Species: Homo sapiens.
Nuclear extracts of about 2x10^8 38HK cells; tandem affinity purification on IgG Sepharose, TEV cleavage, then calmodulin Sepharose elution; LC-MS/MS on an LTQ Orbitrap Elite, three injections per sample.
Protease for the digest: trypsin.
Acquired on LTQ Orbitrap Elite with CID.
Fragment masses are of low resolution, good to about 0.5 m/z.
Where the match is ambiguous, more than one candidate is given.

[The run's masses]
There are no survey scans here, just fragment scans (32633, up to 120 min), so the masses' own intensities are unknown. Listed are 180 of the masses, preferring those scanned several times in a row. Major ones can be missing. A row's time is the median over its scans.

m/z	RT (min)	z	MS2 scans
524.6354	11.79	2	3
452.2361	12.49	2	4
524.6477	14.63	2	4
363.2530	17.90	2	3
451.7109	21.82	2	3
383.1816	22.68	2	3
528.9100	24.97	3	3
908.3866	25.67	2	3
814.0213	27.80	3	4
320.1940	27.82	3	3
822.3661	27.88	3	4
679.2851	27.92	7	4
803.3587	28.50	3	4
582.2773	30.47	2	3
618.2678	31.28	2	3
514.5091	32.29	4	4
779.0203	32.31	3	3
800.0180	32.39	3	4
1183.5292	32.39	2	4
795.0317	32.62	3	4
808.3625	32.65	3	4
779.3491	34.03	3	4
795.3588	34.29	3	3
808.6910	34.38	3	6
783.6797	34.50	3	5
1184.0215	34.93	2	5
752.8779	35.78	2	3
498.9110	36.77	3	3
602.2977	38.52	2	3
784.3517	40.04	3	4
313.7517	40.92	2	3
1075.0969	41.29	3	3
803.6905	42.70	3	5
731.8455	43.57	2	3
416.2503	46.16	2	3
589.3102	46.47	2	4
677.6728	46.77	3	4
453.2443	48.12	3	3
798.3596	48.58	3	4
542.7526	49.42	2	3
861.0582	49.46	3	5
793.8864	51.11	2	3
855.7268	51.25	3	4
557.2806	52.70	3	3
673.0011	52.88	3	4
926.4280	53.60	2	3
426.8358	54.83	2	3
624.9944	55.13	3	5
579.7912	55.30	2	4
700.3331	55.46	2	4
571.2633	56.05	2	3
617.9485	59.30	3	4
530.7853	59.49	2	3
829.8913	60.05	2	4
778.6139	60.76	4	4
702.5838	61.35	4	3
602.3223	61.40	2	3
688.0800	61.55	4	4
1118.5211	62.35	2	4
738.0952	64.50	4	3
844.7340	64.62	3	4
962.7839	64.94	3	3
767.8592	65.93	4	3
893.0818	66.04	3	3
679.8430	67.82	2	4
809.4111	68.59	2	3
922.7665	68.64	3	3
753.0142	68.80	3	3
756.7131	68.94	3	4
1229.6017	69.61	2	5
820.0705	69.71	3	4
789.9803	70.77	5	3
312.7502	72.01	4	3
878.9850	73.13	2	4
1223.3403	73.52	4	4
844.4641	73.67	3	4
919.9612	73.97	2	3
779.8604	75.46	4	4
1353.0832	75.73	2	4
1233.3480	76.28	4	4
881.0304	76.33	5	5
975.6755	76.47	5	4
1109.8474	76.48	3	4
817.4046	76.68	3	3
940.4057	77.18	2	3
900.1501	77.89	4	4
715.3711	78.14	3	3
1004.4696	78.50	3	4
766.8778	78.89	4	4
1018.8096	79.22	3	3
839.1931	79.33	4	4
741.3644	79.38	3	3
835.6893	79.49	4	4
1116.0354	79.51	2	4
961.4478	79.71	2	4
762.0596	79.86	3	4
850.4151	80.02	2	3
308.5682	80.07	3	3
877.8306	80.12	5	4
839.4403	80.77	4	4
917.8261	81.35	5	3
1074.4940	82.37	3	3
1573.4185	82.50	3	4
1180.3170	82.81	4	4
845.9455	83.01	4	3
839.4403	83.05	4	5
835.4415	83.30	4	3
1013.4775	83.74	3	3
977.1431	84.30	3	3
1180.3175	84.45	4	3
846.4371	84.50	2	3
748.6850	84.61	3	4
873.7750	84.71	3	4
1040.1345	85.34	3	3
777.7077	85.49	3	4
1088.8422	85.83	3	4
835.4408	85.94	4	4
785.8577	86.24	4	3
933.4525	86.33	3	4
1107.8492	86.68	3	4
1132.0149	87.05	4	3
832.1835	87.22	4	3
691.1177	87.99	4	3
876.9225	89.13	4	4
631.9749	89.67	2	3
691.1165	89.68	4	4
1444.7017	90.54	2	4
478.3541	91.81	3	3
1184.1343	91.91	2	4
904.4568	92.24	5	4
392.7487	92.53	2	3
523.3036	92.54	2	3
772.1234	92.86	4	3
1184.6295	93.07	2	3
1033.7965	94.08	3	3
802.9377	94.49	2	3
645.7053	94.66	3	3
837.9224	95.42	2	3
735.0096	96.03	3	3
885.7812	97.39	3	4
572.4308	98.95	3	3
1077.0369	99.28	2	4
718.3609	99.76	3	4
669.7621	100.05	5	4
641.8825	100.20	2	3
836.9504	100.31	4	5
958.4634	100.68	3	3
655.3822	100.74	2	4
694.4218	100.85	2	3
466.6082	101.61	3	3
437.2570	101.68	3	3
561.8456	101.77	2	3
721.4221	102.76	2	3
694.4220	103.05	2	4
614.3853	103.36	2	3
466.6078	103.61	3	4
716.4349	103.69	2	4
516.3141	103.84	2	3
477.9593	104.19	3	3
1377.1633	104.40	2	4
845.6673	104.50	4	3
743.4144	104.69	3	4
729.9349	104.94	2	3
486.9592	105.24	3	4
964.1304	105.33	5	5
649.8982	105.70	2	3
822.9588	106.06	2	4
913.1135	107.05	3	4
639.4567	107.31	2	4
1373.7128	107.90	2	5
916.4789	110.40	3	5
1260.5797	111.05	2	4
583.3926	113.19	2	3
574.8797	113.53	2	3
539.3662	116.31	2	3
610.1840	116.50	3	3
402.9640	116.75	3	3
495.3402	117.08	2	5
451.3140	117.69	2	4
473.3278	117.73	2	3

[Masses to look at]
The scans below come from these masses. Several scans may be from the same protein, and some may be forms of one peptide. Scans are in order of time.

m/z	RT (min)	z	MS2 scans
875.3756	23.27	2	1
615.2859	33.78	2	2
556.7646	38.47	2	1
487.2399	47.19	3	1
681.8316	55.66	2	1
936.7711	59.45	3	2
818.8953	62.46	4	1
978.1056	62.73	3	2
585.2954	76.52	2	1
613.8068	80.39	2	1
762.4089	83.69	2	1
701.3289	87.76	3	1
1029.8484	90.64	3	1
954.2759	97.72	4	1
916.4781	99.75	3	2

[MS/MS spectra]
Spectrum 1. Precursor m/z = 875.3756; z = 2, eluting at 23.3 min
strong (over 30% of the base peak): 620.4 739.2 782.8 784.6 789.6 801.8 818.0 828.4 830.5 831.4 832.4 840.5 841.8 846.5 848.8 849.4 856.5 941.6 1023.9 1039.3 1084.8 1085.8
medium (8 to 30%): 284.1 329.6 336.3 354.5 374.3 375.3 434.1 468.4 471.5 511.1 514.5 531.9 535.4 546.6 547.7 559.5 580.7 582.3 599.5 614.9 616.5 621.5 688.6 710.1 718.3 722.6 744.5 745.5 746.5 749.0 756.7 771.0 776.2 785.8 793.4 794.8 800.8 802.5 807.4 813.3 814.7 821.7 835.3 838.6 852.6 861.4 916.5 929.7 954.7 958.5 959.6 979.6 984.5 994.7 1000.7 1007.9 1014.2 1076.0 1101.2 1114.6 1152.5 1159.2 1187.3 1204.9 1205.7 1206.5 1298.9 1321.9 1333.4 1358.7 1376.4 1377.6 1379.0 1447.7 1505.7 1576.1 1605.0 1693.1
Fragment matches: 374.3 y4; 718.3 y8; 846.5 y9; 559.5 b5; 744.5 b7; 1376.4 b13; 1447.7 b14; 284.1 b3-NH3
Putative peptide: SRGEEQGC[+57.0215]QGDGDAGVK
Reliability: high, 95%
From: Ras and Rab interactor 1 (RIN1, Q13671)

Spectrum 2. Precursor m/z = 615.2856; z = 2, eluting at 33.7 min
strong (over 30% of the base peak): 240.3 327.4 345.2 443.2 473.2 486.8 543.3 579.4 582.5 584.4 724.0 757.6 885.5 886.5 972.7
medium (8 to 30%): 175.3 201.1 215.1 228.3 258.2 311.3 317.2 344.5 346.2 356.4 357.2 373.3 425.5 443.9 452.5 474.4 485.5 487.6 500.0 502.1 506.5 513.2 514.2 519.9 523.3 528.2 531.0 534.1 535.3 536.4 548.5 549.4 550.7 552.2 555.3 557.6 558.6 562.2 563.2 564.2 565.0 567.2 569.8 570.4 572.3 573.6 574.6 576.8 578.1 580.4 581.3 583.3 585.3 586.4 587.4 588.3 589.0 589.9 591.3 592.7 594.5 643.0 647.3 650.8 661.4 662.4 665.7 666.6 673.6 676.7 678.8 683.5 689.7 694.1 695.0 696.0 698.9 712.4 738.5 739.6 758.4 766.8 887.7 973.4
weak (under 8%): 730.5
Fragment matches: 473.2 y4; 673.6 y6; 885.5 y8; 443.2 y8++; 972.7 y9; 486.8 y9++; 543.3 y10++; 258.2 b3; 345.2 b4; 757.6 b8; 240.3 b3-H2O; 317.2 a4; 474.4 y4 M+1; 758.4 b8 M+1; 886.5 y8 M+1
Putative peptide: GSISPDAEPNDK
Reliability: very high, 99%
From: FH1/FH2 domain-containing protein 3 (FHOD3, Q2V2M9)

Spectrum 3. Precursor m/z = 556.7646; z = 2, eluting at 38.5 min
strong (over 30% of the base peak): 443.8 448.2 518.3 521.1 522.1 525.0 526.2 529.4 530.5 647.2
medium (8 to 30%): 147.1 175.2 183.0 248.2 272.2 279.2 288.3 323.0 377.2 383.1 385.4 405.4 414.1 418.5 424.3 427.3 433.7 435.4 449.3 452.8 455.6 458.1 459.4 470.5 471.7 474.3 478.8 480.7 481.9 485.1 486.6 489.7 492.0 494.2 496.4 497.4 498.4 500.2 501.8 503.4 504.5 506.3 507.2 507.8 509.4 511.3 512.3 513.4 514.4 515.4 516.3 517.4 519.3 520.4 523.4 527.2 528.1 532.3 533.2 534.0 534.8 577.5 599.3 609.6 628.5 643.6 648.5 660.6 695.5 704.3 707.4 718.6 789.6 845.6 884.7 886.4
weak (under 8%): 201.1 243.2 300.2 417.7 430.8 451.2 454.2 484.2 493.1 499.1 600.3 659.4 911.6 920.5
Fragment matches: 175.2 y1; 288.3 y2; 518.3 y4; 647.2 y5; 886.4 y8; 443.8 y8++; 377.2 b4-H2O; 448.2 b5-H2O; 920.5 b9-H2O; 449.3 b5-H2O M+1
Putative peptide: EPPAAEDDIR
Reliability: very high, 99%
From: GRB10-interacting GYF protein 1 (GIGYF1, O75420)

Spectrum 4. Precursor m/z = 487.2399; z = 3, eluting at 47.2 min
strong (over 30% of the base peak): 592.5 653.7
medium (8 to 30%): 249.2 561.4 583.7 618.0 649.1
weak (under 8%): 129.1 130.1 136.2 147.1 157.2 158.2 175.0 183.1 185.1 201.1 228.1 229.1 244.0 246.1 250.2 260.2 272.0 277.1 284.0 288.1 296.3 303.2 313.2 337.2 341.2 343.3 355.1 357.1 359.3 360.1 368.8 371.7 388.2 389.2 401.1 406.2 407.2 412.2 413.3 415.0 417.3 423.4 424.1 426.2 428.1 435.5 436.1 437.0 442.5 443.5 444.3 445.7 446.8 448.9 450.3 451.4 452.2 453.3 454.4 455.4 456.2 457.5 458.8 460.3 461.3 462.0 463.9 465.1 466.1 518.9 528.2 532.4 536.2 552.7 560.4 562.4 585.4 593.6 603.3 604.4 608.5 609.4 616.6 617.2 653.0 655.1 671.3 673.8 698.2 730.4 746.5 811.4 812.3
Fragment matches: 147.1 y1; 371.7 y6++; 407.2 y7++; 463.9 y8++; 592.5 y10++; 649.1 y11++; 277.1 b2; 388.2 b3-H2O; 249.2 a2
Putative peptide: YLEQLAAEEHEK
Reliability: very high, 99%
From: FH1/FH2 domain-containing protein 3 (FHOD3, Q2V2M9)

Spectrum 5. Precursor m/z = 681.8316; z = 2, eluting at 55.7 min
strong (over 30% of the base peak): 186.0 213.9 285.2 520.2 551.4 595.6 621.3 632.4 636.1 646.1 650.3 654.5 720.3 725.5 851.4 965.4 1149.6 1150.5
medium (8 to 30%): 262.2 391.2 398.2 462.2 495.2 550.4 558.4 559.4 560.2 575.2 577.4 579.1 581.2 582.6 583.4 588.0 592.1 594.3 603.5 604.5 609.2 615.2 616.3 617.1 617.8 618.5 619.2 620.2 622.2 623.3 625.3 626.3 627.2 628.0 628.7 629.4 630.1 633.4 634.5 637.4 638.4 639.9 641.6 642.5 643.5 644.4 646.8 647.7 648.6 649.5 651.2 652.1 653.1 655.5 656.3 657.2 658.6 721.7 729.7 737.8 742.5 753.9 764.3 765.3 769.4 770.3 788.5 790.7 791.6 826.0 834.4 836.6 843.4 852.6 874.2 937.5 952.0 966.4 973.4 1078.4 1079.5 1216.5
Fragment matches: 262.2 y2; 391.2 y3; 520.2 y4; 621.3 y5; 720.3 y6; 851.4 y7; 965.4 y8; 1078.4 y9; 1149.6 y10; 285.2 b3; 398.2 b4; 843.4 b8; 1216.5 b11; 495.2 b5-NH3; 625.3 b6-H2O; 626.3 b6-NH3; 186.0 a2; 622.2 y5 M+1; 627.2 b6-NH3 M+1; 852.6 y7 M+1; 966.4 y8 M+1; 1079.5 y9 M+1; 1150.5 y10 M+1
Putative peptide: [+57.0215]-GVAINMVTEEDK
Reliability: moderate, 65%
Lower-ranked matches: something unlisted (very low, 35%)
From: Eukaryotic initiation factor 4A-I (EIF4A1, P60842), if the peptide is right

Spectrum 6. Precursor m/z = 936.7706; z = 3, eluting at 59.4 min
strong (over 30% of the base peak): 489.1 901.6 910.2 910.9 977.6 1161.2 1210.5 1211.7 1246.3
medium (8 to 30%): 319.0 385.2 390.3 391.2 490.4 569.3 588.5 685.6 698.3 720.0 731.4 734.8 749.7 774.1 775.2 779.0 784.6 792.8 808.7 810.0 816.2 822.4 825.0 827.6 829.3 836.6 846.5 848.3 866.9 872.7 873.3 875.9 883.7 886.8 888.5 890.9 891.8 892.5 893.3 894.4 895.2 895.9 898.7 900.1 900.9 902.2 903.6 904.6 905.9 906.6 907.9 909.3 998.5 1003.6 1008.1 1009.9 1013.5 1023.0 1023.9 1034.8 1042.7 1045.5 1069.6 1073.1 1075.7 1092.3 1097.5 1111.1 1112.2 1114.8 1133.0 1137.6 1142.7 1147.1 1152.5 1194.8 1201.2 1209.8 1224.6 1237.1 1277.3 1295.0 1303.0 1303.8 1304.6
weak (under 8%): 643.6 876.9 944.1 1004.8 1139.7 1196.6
Fragment matches: 390.3 y4; 489.1 y5; 588.5 y6; 977.6 y10; 1137.6 y11; 1224.6 y12; 905.9 y18++; 1142.7 y23++; 998.5 b10; 1069.6 b11; 749.7 b15++; 836.6 b17++; 1003.6 b20++; 1111.1 b22++; 1210.5 b24++
Putative peptide: THSQAASLTTAEDLASSC[+57.0215]SSNTVVAN[+0.9840]GK
Reliability: high, 90%
From: CTTNBP2 N-terminal-like protein (CTTNBP2NL, Q9P2B4)

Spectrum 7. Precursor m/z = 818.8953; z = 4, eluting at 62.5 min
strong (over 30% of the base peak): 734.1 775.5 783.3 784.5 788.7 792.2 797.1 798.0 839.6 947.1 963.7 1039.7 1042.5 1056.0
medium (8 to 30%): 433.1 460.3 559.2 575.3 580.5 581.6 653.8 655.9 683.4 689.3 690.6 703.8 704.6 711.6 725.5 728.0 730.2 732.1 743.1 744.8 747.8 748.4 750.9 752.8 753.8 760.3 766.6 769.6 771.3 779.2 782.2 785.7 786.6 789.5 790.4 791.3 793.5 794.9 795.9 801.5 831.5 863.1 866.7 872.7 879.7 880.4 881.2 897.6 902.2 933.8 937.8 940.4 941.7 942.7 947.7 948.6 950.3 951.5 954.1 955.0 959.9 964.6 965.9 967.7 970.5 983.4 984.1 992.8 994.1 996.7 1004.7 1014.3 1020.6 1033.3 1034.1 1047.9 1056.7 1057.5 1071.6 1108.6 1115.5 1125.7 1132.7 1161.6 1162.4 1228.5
Fragment matches: 839.6 y14++; 947.1 y24+++; 433.1 b3; 951.5 b8; 954.1 b16++; 1056.0 b18++; 1161.6 b20++
Putative peptide: RFEPC[+57.0215]SSSYLPLRPSEGFPNYC[+57.0215]TPPRR via the M+2 peak
Reliability: low, 50%
Lower-ranked matches: something unlisted (low, 50%)
From: Keratinocyte proline-rich protein (KPRP, Q5T749) (or a close relative), if the peptide is right

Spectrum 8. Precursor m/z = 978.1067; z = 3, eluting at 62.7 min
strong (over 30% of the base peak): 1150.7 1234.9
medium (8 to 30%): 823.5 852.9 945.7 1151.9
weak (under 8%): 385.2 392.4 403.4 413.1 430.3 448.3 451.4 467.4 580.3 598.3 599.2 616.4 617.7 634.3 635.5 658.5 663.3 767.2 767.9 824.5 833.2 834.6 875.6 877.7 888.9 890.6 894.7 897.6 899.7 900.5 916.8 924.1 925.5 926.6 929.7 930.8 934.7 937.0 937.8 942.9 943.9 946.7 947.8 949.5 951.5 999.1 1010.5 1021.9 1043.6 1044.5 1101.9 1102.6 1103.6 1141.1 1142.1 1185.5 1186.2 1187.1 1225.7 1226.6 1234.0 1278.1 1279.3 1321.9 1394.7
Fragment matches: 1044.5 y9; 945.7 y17++; 1101.9 y20++; 767.2 y21+++; 1234.0 y23++; 823.5 y23+++; 634.3 b7; 616.4 b7-H2O; 635.5 b7 M+1
Putative peptide: FSGSSPAPPSQPQGLSYAEDAAEHENMK
Reliability: high, 90%
From: FH1/FH2 domain-containing protein 3 (FHOD3, Q2V2M9)

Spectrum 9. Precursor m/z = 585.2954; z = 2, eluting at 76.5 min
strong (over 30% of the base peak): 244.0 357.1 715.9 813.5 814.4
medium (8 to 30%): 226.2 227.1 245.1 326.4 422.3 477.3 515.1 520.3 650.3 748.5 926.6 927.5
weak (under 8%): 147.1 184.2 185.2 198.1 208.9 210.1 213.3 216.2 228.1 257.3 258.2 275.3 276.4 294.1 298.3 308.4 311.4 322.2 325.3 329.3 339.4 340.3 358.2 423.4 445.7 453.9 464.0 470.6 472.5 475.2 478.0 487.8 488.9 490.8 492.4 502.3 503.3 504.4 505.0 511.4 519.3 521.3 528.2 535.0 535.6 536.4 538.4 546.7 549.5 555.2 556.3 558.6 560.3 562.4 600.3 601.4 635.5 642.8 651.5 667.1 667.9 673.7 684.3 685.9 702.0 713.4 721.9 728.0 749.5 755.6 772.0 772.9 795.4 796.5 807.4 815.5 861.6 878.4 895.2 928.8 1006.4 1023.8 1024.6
Fragment matches: 147.1 y1; 275.3 y2; 422.3 y3; 650.3 y5; 813.5 y6; 926.6 y7; 244.0 b2; 357.1 b3; 520.3 b4; 748.5 b6; 257.3 y2-H2O; 226.2 b2-H2O; 227.1 b2-NH3; 1006.4 b8-NH3; 329.3 a3; 358.2 b3 M+1; 423.4 y3 M+1; 521.3 b4 M+1; 749.5 b6 M+1; 814.4 y6 M+1; 927.5 y7 M+1
Putative peptide: DQIYDIFQK
Reliability: very high, 99%
From: Eukaryotic initiation factor 4A-I (EIF4A1, P60842)

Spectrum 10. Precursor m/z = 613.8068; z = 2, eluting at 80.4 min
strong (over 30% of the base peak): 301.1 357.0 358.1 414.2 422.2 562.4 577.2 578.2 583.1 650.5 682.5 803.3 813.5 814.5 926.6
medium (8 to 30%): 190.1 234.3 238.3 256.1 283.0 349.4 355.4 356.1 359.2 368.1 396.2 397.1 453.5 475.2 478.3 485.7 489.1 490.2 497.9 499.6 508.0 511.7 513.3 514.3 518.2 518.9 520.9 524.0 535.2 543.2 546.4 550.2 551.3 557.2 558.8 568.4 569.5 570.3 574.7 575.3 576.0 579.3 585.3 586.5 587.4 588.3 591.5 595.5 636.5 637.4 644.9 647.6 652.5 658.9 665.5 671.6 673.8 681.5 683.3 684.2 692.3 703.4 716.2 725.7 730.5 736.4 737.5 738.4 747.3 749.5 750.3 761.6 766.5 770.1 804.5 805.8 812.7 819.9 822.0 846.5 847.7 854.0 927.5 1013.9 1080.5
Compared with scan 9, this peptide measures about 57.02 Da heavier. Shared peaks include scan 9's y3, y5, y6 and y7. Shifted by that mass: that scan's b2 to 301.1, b3 to 414.2, b4 to 577.2.
Fragment matches: 422.2 y3; 535.2 y4; 650.5 y5; 813.5 y6; 926.6 y7; 301.1 b2; 414.2 b3; 577.2 b4; 692.3 b5; 1080.5 b8; 283.0 b2-H2O; 396.2 b3-H2O; 397.1 b3-NH3; 814.5 y6 M+1; 927.5 y7 M+1
Putative peptide: [+57.0215]-DQIYDIFQK
Reliability: low, 55%
Lower-ranked matches: D[+57.0215]QIYDIFQK (very low, 15%); something unlisted (very low, 30%)
The site of the modification is ambiguous.
From: Eukaryotic initiation factor 4A-I (EIF4A1, P60842), if the peptide is right

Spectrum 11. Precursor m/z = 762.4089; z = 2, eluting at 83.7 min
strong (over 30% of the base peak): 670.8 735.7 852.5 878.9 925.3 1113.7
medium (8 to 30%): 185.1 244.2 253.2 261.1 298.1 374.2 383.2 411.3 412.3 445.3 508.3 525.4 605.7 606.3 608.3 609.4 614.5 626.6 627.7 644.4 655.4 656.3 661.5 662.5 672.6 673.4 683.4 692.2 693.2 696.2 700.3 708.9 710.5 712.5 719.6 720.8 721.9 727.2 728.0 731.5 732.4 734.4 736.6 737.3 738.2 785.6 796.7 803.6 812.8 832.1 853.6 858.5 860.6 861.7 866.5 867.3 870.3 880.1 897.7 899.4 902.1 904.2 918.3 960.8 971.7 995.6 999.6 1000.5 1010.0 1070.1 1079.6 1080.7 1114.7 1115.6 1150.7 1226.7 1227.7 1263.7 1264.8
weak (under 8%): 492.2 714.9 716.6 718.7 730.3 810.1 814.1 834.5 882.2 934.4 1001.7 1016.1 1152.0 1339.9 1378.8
Fragment matches: 261.1 y2; 374.2 y3; 445.3 y4; 608.3 y5; 737.3 y6; 852.5 y7; 999.6 y8; 1113.7 y9; 1226.7 y10; 1339.9 y11; 670.8 y11++; 185.1 b2; 298.1 b3; 411.3 b4; 525.4 b5; 672.6 b6; 1079.6 b9; 1150.7 b10; 1263.7 b11; 244.2 y2-NH3; 834.5 y7-H2O; 508.3 b5-NH3; 655.4 b6-NH3; 899.4 b8-NH3; 383.2 a4; 738.2 y6 M+1; 853.6 y7 M+1; 1000.5 y8 M+1; 1114.7 y9 M+1; 1227.7 y10 M+1; 1264.8 b11 M+1
Putative peptide: IAILNFDEYALNK
Reliability: very high, 99%
From: FH1/FH2 domain-containing protein 3 (FHOD3, Q2V2M9)

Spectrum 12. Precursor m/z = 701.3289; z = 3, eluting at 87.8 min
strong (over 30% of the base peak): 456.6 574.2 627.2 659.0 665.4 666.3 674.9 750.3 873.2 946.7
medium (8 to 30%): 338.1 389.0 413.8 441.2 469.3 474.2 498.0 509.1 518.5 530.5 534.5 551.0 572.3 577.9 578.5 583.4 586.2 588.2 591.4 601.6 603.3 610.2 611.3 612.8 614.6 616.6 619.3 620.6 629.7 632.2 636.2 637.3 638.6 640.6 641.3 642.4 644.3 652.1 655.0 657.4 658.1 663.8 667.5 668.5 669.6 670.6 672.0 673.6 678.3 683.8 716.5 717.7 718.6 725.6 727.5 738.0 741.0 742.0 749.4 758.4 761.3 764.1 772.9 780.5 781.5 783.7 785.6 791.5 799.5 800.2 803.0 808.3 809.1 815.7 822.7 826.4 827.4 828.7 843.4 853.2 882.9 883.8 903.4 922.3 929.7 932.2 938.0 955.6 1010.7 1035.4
Fragment matches: 338.1 y2; 826.4 y6; 591.4 y9++; 627.2 y10++; 929.7 y15++; 574.2 b10++
Putative peptide: EDELYEAAIIETNC[+57.0215]IYR
Reliability: very high, 99%
From: Supervillin (SVIL, O95425)

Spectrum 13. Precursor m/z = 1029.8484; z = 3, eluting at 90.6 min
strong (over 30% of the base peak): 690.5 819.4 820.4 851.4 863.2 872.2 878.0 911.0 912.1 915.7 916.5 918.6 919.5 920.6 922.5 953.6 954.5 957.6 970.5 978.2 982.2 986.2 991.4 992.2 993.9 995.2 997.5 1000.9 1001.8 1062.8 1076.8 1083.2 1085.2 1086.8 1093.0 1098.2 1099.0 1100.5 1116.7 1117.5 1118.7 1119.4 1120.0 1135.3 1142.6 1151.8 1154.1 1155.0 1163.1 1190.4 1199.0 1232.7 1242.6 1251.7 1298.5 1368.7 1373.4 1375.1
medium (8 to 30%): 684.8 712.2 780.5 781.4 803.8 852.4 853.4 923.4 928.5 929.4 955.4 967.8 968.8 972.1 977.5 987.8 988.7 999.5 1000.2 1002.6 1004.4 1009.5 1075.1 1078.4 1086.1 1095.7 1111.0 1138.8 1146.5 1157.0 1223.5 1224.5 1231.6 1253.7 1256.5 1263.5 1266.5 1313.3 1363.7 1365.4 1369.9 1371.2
Fragment matches: 690.5 y6; 819.4 y7; 918.6 y8; 1116.7 y10; 1231.6 y11; 1368.7 y12; 912.1 y16++; 968.8 y17++; 1083.2 y19++; 1118.7 y20++; 1373.4 y25++; 780.5 b7; 851.4 b8; 922.5 b9; 1363.7 b13; 803.8 b15++; 928.5 b17++; 986.2 b18++; 1085.2 b20++; 1256.5 b23++; 1313.3 b24++; 1369.9 b25++; 852.4 b8 M+1; 919.5 y8 M+1; 923.4 b9 M+1; 1117.5 y10 M+1
Putative peptide: DLIDEGHAATQLVNQLHDVVVENNLSDK via the M+1 peak
Reliability: moderate, 75%
Lower-ranked matches: DLIDEGHAATQLVN[+0.9840]QLHDVVVENNLSDK (very low, 5%); something unlisted (very low, 20%)
The extra dalton could be deamidation or an isotope peak.
From: Replication factor C subunit 4 (RFC4, P35249), if the peptide is right

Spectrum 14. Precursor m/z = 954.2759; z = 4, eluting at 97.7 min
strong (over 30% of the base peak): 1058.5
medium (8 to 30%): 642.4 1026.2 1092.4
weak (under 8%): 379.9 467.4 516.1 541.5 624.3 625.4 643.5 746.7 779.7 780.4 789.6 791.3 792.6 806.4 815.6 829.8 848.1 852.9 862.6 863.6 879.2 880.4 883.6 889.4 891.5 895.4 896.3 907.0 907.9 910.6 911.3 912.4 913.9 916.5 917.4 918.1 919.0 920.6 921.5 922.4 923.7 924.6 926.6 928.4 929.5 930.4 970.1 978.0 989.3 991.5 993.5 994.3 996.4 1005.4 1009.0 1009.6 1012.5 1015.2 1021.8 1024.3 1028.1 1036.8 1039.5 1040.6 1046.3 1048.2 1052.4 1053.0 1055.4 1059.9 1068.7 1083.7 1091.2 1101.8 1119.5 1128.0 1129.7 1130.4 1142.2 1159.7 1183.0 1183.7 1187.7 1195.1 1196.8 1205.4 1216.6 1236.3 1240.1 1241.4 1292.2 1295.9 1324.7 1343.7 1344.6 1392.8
Fragment matches: 1343.7 y23++; 642.4 b7; 624.3 b7-H2O; 1012.5 b11-H2O; 625.4 b7-H2O M+1; 643.5 b7 M+1
Putative peptide: AALGDLTPPPPPPPQQQQQQLTAFLQQLQALKPPR via the M+1 peak
Reliability: moderate, 65%
Lower-ranked matches: something unlisted (very low, 35%)
From: GRB10-interacting GYF protein 1 (GIGYF1, O75420), if the peptide is right

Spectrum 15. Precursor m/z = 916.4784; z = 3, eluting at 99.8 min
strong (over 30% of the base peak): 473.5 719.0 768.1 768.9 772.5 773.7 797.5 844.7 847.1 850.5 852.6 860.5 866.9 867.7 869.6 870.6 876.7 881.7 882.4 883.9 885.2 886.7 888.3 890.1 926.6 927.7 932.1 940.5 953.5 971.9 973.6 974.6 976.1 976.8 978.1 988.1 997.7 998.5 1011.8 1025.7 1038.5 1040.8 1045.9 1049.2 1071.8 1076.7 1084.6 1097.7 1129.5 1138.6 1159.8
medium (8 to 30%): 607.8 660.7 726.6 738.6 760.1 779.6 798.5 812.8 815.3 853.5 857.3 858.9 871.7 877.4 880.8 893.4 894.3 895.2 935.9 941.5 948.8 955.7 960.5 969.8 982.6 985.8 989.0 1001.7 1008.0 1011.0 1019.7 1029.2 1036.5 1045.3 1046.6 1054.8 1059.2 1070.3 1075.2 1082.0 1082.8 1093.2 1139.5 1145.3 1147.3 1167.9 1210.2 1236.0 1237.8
Fragment matches: 473.5 y5; 772.5 y7; 869.6 y8; 926.6 y9; 997.7 y10; 976.1 y18++; 1011.8 y19++; 1147.3 y22++; 726.6 b8; 797.5 b9; 768.1 b15++; 940.5 b19++; 1045.3 b21++; 1138.6 b22++; 779.6 b9-H2O; 798.5 b9 M+1
Putative peptide: VQLGGLGTAPLNQWVSEAGPLWGGPDK
Reliability: high, 90%
From: GRB10-interacting GYF protein 1 (GIGYF1, O75420)

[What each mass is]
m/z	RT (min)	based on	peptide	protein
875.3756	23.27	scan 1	SRGEEQGC[+57.0215]QGDGDAGVK	RIN1
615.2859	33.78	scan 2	GSISPDAEPNDK	FHOD3
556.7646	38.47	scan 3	EPPAAEDDIR	GIGYF1
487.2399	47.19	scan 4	YLEQLAAEEHEK	FHOD3
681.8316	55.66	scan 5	[+57.0215]-GVAINMVTEEDK (uncertain)	EIF4A1, if the peptide is right
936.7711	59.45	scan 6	THSQAASLTTAEDLASSC[+57.0215]SSNTVVAN[+0.9840]GK	CTTNBP2NL
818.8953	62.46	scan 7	RFEPC[+57.0215]SSSYLPLRPSEGFPNYC[+57.0215]TPPRR via the M+2 peak (only a guess)	KPRP (or a close relative), if the peptide is right
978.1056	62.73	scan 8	FSGSSPAPPSQPQGLSYAEDAAEHENMK	FHOD3
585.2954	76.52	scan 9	DQIYDIFQK	EIF4A1
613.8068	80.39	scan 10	[+57.0215]-DQIYDIFQK (uncertain)	EIF4A1, if the peptide is right
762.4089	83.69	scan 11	IAILNFDEYALNK	FHOD3
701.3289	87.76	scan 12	EDELYEAAIIETNC[+57.0215]IYR	SVIL
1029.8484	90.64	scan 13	DLIDEGHAATQLVNQLHDVVVENNLSDK via the M+1 peak (uncertain)	RFC4, if the peptide is right
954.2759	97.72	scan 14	AALGDLTPPPPPPPQQQQQQLTAFLQQLQALKPPR via the M+1 peak (uncertain)	GIGYF1, if the peptide is right
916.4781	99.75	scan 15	VQLGGLGTAPLNQWVSEAGPLWGGPDK	GIGYF1

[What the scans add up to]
- Scans 2, 4, 8 and 11: 4 peptides of FH1/FH2 domain-containing protein 3 (FHOD3, Q2V2M9). These scans cover residues 485-496, 760-771, 984-996 and 1287-1314 of its 1422 residues.
- Scans 3 and 15: 2 peptides of GRB10-interacting GYF protein 1 (GIGYF1, O75420). These scans cover residues 392-401 and 804-830 of its 1035 residues. Scan 14 may belong here too.